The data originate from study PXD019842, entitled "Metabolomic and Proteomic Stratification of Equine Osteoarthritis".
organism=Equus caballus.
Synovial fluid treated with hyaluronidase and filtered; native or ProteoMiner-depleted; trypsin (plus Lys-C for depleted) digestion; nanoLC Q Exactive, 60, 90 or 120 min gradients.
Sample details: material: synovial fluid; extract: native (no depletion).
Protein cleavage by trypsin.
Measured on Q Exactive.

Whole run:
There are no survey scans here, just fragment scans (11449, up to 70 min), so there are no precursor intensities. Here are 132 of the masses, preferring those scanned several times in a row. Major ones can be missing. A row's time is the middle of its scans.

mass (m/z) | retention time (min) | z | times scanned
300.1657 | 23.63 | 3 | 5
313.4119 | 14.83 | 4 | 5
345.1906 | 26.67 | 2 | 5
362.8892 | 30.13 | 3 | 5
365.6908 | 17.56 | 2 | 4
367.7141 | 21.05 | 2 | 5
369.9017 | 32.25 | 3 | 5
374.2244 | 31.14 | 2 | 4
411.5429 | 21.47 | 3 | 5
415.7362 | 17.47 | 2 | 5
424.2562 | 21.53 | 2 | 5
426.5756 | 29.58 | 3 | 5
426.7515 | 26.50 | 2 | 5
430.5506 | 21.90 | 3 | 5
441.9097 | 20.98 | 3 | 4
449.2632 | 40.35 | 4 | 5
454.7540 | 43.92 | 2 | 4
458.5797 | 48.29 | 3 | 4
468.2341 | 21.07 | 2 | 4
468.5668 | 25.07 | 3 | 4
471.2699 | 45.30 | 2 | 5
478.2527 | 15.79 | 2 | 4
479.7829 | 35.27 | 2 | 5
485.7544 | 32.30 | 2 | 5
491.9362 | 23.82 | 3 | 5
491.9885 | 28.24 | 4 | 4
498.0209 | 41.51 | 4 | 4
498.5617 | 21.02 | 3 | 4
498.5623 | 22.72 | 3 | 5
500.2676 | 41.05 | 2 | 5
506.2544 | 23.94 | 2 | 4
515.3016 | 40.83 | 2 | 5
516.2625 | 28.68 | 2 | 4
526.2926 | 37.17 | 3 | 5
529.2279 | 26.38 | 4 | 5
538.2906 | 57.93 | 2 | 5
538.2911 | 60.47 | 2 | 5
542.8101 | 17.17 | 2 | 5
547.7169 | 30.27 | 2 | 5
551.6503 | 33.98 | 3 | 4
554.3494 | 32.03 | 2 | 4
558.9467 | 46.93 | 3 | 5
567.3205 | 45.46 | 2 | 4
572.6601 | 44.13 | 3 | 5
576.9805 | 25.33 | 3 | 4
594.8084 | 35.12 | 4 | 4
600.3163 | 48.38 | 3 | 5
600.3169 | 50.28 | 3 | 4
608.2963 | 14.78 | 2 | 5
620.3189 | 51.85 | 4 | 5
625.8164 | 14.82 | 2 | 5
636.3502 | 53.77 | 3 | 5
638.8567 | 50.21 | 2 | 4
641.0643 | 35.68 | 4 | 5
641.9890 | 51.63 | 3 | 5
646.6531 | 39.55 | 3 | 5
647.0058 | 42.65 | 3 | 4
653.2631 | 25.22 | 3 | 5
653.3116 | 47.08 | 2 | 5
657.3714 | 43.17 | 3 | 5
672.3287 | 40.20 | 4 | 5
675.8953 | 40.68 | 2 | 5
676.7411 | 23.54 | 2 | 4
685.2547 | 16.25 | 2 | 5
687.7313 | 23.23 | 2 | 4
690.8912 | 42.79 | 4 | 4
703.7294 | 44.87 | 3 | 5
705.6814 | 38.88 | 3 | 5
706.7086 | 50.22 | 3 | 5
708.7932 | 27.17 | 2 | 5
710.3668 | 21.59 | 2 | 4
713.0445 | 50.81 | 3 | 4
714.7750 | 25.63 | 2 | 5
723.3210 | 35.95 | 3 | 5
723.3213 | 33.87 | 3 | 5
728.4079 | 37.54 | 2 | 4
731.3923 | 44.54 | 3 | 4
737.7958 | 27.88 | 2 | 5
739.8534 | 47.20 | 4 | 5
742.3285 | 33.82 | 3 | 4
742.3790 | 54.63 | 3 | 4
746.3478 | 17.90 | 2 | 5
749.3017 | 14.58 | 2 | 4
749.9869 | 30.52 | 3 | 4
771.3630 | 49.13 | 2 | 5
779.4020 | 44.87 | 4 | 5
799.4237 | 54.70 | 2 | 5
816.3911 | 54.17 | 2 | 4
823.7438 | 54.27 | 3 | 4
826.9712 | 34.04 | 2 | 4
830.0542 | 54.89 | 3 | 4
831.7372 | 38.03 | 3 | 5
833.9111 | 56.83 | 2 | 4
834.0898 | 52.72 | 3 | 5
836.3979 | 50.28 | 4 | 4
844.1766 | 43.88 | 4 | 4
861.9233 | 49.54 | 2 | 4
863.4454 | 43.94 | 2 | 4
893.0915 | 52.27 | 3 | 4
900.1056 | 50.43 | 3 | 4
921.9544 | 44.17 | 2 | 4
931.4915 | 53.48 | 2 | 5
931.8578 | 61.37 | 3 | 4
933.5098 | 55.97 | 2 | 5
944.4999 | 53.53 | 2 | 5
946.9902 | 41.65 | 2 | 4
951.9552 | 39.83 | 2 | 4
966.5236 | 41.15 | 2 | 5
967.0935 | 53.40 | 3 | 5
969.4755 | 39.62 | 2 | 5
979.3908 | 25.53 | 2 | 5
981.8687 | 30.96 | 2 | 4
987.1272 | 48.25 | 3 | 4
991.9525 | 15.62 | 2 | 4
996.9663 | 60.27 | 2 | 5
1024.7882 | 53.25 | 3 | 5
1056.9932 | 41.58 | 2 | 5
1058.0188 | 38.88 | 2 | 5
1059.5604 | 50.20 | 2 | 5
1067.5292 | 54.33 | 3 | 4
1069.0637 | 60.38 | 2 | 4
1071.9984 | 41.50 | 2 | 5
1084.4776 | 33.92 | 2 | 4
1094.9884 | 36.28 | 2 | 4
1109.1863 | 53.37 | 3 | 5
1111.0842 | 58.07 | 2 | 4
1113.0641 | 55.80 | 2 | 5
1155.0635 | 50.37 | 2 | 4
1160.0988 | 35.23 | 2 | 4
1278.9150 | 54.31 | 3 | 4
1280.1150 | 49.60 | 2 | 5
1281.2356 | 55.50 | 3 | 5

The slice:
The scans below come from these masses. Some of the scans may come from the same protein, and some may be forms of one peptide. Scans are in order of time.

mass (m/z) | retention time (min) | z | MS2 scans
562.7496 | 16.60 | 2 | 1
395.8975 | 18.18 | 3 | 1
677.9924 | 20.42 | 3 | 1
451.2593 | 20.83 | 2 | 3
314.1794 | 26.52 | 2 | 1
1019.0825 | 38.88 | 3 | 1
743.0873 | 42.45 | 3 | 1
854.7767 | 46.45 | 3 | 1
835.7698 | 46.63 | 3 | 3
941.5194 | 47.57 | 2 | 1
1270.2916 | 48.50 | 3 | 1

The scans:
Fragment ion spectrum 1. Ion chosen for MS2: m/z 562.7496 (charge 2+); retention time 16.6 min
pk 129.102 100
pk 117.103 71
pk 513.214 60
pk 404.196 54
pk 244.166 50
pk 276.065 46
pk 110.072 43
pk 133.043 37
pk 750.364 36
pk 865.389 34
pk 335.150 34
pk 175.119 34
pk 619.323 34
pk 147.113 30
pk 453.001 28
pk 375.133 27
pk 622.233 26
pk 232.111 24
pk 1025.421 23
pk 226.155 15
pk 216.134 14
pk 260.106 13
Interpreted peaks:
147.113 y1+
244.166 y2+
404.196 y3+
619.323 y5+
750.364 y6+
865.389 y7+
1025.421 y8+
513.214 y8++
260.106 b2+
375.133 b3+
129.102 y1-H2O+
226.155 y2-H2O+
232.111 a2+
216.134 int SK
276.065 int C[+57.0215]D
133.043 immonium C(cam)
Interpretation: VC[+57.0215]DMSKC[+57.0215]PK, 0.99
From: Immunoglobulin heavy constant mu (IGHM, A0A3Q2I9S7)

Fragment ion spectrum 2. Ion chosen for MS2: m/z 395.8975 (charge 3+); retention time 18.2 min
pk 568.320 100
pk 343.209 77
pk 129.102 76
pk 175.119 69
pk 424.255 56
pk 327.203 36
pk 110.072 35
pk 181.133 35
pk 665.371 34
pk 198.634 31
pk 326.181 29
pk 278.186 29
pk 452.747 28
Interpreted peaks:
175.119 y1+
343.209 y3+
568.320 y5+
665.371 y6+
327.203 b3+
424.255 b4+
326.181 y3-NH3+
Interpretation: KTPPPPPQPAR, 0.99
From: Collagen alpha-3(VI) chain (COL6A3, A0A5F5PTP6)

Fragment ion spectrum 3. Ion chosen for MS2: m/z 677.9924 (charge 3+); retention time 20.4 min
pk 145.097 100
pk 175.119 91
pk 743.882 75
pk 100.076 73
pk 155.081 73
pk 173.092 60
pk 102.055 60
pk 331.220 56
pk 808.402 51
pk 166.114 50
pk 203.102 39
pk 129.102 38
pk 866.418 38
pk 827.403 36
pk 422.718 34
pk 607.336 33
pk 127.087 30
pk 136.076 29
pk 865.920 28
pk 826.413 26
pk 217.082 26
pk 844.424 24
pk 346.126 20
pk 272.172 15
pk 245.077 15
Interpreted peaks:
175.119 y1+
331.220 y2+
166.114 y2++
844.424 y7+
422.718 y7++
607.336 y10++
743.882 y13++
808.402 y14++
865.920 y15++
173.092 b2+
826.413 y7-H2O+
827.403 y7-NH3+
155.081 b2-H2O+
145.097 a2+
217.082 int SE
245.077 int ED
346.126 int TED
102.055 immonium E
866.418 y15++ 13C
Interpretation: ATEDEGSEQKIPEATN[+0.9840]RR, 0.90
From: Antithrombin-III (SERPINC1, A0A9L0S3J2)

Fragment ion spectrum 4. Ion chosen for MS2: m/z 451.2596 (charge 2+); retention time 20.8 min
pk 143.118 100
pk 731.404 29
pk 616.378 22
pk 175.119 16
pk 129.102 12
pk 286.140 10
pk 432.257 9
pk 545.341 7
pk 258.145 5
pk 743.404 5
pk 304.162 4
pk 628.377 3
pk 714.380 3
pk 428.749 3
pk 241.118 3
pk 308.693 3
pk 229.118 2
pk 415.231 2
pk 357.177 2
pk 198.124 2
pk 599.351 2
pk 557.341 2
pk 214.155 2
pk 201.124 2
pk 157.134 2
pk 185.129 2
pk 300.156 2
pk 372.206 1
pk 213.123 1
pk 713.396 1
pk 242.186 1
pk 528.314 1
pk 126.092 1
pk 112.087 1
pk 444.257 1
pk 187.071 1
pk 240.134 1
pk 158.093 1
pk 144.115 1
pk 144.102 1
Interpreted peaks:
175.119 y1+
304.162 y2+
616.378 y5+
308.693 y5++
731.404 y6+
286.140 b3+
158.093 y1-NH3+
599.351 y5-NH3+
713.396 y6-H2O+
714.380 y6-NH3+
143.118 a2+
258.145 a3+
157.134 int LA-CO
185.129 int LA
201.124 int LD-CO
229.118 int LD
242.186 int KL
112.087 immonium R-NH3
Interpretation: GLDKLAER, 0.60; alternatively other, 0.40
From: Rho GTPase activating protein 4 (ARHGAP4, A0A9L0SFM7), if the peptide is right

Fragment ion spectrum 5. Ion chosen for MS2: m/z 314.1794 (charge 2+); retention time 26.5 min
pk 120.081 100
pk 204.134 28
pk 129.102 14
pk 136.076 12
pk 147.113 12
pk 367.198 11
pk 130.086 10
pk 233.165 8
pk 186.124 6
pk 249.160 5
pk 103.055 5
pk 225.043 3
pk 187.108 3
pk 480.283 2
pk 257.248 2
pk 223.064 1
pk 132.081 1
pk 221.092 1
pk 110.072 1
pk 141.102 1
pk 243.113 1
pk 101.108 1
Interpreted peaks: none
Interpretation: no reliable match

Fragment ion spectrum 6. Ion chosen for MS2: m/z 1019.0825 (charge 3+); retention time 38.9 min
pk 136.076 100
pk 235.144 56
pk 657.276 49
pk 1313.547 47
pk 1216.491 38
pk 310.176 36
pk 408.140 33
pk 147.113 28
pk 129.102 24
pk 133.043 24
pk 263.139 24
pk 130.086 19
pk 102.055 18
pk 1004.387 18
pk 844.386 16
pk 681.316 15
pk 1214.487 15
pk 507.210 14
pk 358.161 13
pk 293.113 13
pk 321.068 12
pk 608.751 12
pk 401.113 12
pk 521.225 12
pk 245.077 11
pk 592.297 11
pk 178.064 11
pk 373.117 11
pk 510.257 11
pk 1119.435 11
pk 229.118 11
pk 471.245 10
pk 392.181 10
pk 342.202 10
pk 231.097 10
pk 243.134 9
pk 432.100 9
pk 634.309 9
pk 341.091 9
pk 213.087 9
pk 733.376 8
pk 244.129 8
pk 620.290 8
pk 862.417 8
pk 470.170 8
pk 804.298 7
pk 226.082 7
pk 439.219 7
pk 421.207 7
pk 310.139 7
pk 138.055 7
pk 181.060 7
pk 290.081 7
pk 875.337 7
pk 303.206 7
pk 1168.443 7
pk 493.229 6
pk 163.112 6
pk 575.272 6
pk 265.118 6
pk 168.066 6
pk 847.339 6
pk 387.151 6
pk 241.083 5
Interpreted peaks:
147.113 y1+
310.176 y2+
439.219 y3+
510.257 y4+
681.316 y6+
844.386 y7+
1119.435 y9+
1216.491 y10+
608.751 y10++
1313.547 y11+
657.276 y11++
263.139 b2+
392.181 b3+
507.210 b4+
620.290 b5+
733.376 b6+
862.417 b7+
129.102 y1-H2O+
130.086 y1-NH3+
421.207 y3-H2O+
493.229 y4-NH3+
235.144 a2+
592.297 a5+
213.087 int PD
229.118 int DL
231.097 int TE
243.134 int LE
245.077 int ED
265.118 int YE-CO
290.081 int EC[+57.0215]
293.113 int YE
310.139 int PPD
321.068 int C[+57.0215]C[+57.0215]
342.202 int DLL
358.161 int EDL
373.117 int PDC[+57.0215]
408.140 int YED
470.170 int PPDC[+57.0215]
471.245 int EDLL
521.225 int YEDL
102.055 immonium E
133.043 immonium C(cam)
136.076 immonium Y
Interpretation: VYEDLLEEC[+57.0215]C[+57.0215]STENPPDC[+57.0215]YGNAEYK, 0.99
From: Afamin (AFM, F7B3I5)

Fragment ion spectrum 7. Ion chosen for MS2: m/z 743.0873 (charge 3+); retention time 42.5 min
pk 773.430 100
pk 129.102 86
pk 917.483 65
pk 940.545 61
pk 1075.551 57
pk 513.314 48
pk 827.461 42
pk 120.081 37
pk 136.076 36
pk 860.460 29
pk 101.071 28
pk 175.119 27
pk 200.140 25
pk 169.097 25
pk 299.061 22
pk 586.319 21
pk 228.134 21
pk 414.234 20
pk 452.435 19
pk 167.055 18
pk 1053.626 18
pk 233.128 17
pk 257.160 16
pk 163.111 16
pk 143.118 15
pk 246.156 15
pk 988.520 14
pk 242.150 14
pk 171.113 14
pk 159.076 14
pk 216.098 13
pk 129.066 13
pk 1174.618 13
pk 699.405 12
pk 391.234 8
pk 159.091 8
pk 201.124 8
Interpreted peaks:
175.119 y1+
246.156 y2+
513.314 y5+
257.160 y5++
773.430 y7+
860.460 y8+
917.483 y9+
988.520 y10+
1075.551 y11+
1174.618 y12+
586.319 b5+
699.405 b6+
827.461 b7+
414.234 b7++
940.545 b8+
1053.626 b9+
129.066 int AG
143.118 int AV-CO
159.076 int SA
169.097 int PA
171.113 int AV
200.140 int VQ-CO
201.124 int TV
216.098 int SAG
228.134 int VQ
242.150 int LQ
101.071 immonium Q
136.076 immonium Y
Interpretation: KTVQELQLLVSAGSPYPAVAR, 0.99
From: C4a anaphylatoxin (LOC100059239, A0A9L0R7H5)

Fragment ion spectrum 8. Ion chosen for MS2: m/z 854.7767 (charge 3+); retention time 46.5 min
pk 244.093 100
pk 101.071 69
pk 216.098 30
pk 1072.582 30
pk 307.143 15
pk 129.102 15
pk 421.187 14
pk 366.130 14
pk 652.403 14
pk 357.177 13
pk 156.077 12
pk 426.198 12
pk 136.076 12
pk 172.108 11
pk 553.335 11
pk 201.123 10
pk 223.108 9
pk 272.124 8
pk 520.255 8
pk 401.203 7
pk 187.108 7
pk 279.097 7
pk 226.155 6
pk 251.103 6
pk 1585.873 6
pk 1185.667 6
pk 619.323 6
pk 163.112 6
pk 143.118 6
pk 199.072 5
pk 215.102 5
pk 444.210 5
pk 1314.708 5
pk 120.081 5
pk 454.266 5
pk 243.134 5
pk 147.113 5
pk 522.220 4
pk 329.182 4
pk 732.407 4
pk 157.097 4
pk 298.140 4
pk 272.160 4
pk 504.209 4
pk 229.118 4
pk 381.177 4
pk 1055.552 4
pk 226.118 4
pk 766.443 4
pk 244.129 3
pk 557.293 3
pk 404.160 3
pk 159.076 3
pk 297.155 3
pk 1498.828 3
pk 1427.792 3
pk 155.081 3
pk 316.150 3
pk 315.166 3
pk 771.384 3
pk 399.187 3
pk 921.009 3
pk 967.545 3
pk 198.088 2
Interpreted peaks:
147.113 y1+
307.143 y2+
421.187 y3+
520.255 y4+
619.323 y5+
732.407 y6+
1072.582 y9+
1185.667 y10+
1314.708 y11+
1427.792 y12+
1498.828 y13+
1585.873 y14+
921.009 y17++
244.093 b2+
357.177 b3+
444.210 b4+
129.102 y1-H2O+
404.160 y3-NH3+
1055.552 y9-NH3+
426.198 b4-H2O+
101.071 a1+
216.098 a2+
329.182 a3+
157.097 int VG
159.076 int SA
187.108 int VS
201.123 int LS
215.102 int DV
223.108 int SY-CO
226.155 int PK
229.118 int DL
243.134 int LE
244.129 int KD
251.103 int SY
272.124 int DVG
272.160 int SAL
279.097 int YD
298.140 int DLS-H2O
315.166 int GVSA
316.150 int DLS
366.130 int SYD
401.203 int SALE
454.266 int IPKD
553.335 int PKDIV
652.403 int PKDIVV
136.076 immonium Y
Interpretation: [+57.0215]-ADLSYDVGVSALEIPKDIVVNC[+57.0215]K, 0.70; alternatively other, 0.30
From: Histidine-rich glycoprotein (hrg, A0A915VF08), if the peptide is right

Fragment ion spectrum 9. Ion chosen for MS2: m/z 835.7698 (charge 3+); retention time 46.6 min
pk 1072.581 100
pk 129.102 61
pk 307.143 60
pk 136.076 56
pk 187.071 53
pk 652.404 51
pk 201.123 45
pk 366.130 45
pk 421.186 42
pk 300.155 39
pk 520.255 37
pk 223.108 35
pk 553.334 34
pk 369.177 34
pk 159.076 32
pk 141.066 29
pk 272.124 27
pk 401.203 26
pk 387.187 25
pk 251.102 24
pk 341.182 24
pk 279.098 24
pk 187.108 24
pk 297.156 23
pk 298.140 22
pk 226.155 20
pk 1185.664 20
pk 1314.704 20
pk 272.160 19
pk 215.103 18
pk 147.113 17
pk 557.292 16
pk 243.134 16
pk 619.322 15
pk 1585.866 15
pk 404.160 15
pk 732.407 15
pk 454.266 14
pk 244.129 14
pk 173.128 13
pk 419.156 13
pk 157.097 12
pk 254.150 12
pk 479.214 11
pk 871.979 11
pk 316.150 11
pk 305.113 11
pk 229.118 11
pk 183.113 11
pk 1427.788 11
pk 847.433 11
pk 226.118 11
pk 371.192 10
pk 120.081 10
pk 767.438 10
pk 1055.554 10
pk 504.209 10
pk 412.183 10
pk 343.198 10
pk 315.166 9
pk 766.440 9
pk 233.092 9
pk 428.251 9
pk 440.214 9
Interpreted peaks:
147.113 y1+
307.143 y2+
421.186 y3+
520.255 y4+
619.322 y5+
732.407 y6+
847.433 y7+
1072.581 y9+
1185.664 y10+
1314.704 y11+
1427.788 y12+
1585.866 y14+
187.071 b2+
300.155 b3+
387.187 b4+
129.102 y1-H2O+
404.160 y3-NH3+
1055.554 y9-NH3+
369.177 b4-H2O+
159.076 a2+
272.160 a3+
157.097 int VG
173.128 int LS-CO
183.113 int LS-H2O
187.108 int VS
201.123 int LS
215.103 int DV
223.108 int SY-CO
226.155 int PK
229.118 int DL
233.092 int SY-H2O
243.134 int LE
244.129 int KD
251.102 int SY
272.124 int DVG
279.098 int YD
298.140 int DLS-H2O
315.166 int GVSA
316.150 int DLS
341.182 int PKD
343.198 int VGVS
366.130 int SYD
371.192 int DVGV
401.203 int SALE
454.266 int IPKD
479.214 int DLSY
553.334 int PKDIV
652.404 int PKDIVV
136.076 immonium Y
Interpretation: ADLSYDVGVSALEIPKDIVVNC[+57.0215]K, 0.99
From: Histidine-rich glycoprotein (hrg, A0A915VF08)

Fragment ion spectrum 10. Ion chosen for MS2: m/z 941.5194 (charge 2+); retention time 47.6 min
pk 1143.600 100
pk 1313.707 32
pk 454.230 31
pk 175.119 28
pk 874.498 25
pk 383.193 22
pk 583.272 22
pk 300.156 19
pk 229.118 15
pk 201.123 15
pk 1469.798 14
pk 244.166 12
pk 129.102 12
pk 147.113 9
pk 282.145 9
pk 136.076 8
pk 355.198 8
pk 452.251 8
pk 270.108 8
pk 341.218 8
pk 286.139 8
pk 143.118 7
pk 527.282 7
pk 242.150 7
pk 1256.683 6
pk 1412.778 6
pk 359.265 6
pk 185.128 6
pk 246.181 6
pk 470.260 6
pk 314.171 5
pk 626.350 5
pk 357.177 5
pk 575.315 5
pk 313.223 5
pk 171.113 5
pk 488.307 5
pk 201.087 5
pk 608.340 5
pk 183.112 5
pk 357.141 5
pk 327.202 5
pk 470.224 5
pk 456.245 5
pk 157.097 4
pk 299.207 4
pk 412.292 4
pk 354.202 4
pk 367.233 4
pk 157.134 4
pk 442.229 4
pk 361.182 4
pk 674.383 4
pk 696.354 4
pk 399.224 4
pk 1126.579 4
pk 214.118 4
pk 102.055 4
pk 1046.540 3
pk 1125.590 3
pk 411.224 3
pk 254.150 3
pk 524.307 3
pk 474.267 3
Interpreted peaks:
175.119 y1+
361.182 y3+
474.267 y4+
575.315 y5+
674.383 y6+
874.498 y8+
1046.540 y10+
1143.600 y11+
1256.683 y12+
1313.707 y13+
1412.778 y14+
1469.798 y15+
229.118 b2+
300.156 b3+
470.260 b5+
626.350 b7+
1125.590 y11-H2O+
1126.579 y11-NH3+
282.145 b3-H2O+
452.251 b5-H2O+
608.340 b7-H2O+
102.055 a1+
201.123 a2+
129.102 int GV-CO
143.118 int VA-CO
157.097 int GV
157.134 int AL-CO
171.113 int VA
185.128 int AL
214.118 int GVG
242.150 int ALG
270.108 int PGD
327.202 int LGVG
341.218 int VALG
357.141 int PGDS
367.233 int VGIP
383.193 int IPGD
470.224 int PGDSI
Interpretation: EVALGVGIPGDSIVTLADR, 0.99
From: Protein AMBP (AMBP, A0A5F5PEG5)

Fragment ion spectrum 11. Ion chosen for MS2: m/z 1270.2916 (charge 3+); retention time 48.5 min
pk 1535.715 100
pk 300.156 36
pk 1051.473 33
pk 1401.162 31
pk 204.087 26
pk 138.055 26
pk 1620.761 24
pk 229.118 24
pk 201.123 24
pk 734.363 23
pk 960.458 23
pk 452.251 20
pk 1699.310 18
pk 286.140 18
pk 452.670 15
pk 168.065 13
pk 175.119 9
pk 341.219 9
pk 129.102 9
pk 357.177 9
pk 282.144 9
Relative to scan 10, the neutral mass is about 1926.83 Da heavier. Shared peaks include scan 10's b2+, b3+ and y1+.
Interpreted peaks:
175.119 y1+
734.363 y6+
960.458 y8+
1051.473 y18++
1401.162 y25++
1535.715 y28++
1620.761 y30++
229.118 b2+
300.156 b3+
282.144 b3-H2O+
452.251 b5-H2O+
201.123 a2+
341.219 int VALG
Interpretation: EVALGVGIPGDSIVTLADRGEC[+57.0215]VPGEQEPEPMPFSR, 0.90
From: Protein AMBP (AMBP, A0A5F5PEG5)

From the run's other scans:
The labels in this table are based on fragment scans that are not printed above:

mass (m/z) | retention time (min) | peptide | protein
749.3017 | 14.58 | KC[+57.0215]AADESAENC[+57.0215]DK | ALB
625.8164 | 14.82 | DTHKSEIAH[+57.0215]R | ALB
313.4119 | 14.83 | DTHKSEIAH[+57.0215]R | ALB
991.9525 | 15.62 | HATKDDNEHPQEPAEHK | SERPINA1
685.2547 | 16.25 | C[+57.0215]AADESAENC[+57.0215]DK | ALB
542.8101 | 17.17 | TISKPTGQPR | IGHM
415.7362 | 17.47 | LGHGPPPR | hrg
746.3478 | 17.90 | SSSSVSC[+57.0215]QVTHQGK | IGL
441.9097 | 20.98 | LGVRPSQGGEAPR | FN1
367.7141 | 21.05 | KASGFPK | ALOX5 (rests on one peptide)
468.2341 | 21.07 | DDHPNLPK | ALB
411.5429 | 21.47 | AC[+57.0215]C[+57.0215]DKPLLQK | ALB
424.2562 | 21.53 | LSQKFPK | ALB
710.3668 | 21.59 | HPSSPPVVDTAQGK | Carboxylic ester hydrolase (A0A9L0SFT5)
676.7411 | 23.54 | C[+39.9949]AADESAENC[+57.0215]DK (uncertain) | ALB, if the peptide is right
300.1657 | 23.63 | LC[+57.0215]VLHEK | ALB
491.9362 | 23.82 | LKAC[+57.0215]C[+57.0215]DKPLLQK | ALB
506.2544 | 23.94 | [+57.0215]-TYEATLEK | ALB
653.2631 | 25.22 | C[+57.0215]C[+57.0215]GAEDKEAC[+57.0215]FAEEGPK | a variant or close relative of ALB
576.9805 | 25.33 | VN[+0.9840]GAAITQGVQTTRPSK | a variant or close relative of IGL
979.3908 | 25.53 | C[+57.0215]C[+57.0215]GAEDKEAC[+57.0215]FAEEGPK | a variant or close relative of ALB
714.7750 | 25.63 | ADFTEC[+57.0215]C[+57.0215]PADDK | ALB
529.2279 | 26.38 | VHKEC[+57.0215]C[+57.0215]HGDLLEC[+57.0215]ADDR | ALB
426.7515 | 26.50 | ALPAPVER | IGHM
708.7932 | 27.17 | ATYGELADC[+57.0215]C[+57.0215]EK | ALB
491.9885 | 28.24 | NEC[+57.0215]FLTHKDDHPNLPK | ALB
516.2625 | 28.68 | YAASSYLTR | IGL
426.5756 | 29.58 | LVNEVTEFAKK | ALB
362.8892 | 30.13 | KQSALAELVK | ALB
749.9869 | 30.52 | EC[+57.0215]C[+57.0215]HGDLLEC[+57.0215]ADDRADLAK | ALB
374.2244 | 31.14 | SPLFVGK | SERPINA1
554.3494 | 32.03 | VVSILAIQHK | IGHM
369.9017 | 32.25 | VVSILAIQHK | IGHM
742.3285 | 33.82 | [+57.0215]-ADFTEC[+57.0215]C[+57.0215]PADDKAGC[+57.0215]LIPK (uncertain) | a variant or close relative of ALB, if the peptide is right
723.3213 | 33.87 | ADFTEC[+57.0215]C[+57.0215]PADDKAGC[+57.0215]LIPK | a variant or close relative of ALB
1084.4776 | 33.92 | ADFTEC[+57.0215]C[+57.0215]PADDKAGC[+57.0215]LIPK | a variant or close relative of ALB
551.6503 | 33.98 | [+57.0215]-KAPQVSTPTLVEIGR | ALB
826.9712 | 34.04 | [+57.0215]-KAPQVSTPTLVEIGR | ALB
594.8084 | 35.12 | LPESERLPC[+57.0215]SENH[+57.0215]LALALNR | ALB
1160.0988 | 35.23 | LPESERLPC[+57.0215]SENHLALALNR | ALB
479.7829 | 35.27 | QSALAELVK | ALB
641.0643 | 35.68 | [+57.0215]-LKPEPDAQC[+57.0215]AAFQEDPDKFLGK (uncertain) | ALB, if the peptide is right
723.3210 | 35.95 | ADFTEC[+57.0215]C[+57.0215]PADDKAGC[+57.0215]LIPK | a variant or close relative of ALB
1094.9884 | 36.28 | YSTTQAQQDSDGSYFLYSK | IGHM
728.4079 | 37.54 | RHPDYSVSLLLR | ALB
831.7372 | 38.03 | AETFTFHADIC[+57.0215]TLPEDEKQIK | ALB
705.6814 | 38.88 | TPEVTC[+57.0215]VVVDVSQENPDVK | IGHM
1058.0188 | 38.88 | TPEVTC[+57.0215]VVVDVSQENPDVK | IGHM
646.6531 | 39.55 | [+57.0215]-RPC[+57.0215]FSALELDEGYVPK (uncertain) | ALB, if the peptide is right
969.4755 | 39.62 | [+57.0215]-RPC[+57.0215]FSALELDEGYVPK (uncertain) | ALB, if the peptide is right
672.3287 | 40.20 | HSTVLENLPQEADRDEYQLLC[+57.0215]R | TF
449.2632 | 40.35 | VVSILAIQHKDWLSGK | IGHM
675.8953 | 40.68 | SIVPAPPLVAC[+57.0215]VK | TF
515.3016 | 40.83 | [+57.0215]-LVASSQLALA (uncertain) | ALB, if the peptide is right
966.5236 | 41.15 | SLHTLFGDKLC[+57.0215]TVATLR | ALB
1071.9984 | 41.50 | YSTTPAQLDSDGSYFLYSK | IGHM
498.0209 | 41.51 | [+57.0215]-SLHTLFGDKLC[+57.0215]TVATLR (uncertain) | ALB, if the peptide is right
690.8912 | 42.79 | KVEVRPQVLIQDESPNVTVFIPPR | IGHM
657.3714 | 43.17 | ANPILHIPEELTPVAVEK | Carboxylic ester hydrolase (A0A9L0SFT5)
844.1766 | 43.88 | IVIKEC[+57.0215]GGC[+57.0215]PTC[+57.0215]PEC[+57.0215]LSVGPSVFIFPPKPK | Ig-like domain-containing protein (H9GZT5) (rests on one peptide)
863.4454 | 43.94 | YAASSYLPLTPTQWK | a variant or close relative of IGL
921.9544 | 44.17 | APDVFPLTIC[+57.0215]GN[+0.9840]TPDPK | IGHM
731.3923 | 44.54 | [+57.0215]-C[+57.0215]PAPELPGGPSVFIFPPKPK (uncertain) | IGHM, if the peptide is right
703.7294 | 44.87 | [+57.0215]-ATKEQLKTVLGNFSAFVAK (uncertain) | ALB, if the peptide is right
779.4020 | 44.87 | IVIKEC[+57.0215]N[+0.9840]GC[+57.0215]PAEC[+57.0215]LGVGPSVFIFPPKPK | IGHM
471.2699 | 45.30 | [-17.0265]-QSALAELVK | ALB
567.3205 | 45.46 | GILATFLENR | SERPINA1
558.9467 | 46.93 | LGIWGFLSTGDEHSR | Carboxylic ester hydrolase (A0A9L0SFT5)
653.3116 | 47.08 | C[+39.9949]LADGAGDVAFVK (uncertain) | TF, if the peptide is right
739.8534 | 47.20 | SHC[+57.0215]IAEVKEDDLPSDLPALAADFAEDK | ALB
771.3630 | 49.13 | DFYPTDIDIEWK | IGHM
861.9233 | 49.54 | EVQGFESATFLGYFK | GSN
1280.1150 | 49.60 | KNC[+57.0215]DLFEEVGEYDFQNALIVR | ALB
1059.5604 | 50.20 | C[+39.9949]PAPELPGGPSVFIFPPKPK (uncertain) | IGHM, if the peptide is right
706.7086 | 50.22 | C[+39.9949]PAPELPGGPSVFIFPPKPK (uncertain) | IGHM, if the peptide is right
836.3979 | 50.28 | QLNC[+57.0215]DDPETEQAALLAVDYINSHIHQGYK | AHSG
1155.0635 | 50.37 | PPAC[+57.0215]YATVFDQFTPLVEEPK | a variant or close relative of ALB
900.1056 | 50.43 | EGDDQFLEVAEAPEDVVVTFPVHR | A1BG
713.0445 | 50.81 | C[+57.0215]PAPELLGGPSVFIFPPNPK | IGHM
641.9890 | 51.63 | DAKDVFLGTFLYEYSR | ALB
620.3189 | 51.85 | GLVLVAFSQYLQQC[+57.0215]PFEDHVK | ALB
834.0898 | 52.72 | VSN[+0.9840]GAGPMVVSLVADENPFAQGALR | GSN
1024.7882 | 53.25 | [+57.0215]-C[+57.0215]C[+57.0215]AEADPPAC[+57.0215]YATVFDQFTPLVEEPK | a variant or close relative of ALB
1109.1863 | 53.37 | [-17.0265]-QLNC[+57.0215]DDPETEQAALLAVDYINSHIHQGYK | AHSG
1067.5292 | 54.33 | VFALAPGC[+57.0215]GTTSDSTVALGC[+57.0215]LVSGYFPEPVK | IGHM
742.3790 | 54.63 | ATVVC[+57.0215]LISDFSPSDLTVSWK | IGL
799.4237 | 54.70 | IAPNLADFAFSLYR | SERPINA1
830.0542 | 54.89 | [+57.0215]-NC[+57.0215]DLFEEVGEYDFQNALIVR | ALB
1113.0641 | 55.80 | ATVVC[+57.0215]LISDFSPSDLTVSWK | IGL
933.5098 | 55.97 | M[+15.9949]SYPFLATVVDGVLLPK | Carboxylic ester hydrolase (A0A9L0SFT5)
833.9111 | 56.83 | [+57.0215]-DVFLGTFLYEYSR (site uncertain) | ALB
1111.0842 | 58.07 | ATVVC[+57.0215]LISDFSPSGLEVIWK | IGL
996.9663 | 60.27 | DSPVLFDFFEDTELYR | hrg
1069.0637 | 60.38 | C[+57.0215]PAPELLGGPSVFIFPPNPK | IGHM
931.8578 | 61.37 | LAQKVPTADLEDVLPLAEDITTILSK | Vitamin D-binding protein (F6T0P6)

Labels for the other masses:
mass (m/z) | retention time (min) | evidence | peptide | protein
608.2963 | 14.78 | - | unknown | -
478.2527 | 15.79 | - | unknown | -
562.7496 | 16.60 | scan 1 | VC[+57.0215]DMSKC[+57.0215]PK | IGHM
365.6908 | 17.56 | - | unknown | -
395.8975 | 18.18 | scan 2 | KTPPPPPQPAR | COL6A3
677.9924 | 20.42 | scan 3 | ATEDEGSEQKIPEATN[+0.9840]RR | SERPINC1
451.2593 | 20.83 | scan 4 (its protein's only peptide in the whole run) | GLDKLAER (uncertain) | ARHGAP4, if the peptide is right (rests on one peptide)
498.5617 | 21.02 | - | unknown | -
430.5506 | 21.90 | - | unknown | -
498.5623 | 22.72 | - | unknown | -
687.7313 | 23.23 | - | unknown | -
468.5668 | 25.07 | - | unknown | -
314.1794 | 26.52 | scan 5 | unknown | -
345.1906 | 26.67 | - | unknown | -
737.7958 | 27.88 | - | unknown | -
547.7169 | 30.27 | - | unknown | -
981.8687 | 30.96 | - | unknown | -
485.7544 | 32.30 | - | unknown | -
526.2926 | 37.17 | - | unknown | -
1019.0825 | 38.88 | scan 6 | VYEDLLEEC[+57.0215]C[+57.0215]STENPPDC[+57.0215]YGNAEYK | AFM
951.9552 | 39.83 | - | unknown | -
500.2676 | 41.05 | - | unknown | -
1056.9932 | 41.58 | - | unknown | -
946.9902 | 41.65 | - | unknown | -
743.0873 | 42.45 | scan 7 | KTVQELQLLVSAGSPYPAVAR | C4a anaphylatoxin (A0A9L0R7H5)
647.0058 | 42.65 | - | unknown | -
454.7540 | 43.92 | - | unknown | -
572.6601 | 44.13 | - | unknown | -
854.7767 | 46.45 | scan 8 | [+57.0215]-ADLSYDVGVSALEIPKDIVVNC[+57.0215]K (uncertain) | hrg, if the peptide is right
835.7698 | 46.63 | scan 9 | ADLSYDVGVSALEIPKDIVVNC[+57.0215]K | hrg
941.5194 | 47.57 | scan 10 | EVALGVGIPGDSIVTLADR | AMBP
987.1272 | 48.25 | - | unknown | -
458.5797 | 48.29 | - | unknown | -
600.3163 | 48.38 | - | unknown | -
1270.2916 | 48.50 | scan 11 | EVALGVGIPGDSIVTLADRGEC[+57.0215]VPGEQEPEPMPFSR | AMBP
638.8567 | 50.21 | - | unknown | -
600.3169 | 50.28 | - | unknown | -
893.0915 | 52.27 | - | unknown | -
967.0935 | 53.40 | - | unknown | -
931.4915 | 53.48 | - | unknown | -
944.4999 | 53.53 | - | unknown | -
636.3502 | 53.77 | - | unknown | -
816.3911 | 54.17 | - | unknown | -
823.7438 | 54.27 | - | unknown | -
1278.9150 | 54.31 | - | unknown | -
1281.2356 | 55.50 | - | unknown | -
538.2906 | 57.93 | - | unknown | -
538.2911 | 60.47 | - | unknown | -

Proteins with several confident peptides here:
- Scans 10 and 11: 2 peptides of Protein AMBP (AMBP, A0A5F5PEG5). These scans cover residues 167-202 of its 352 residues.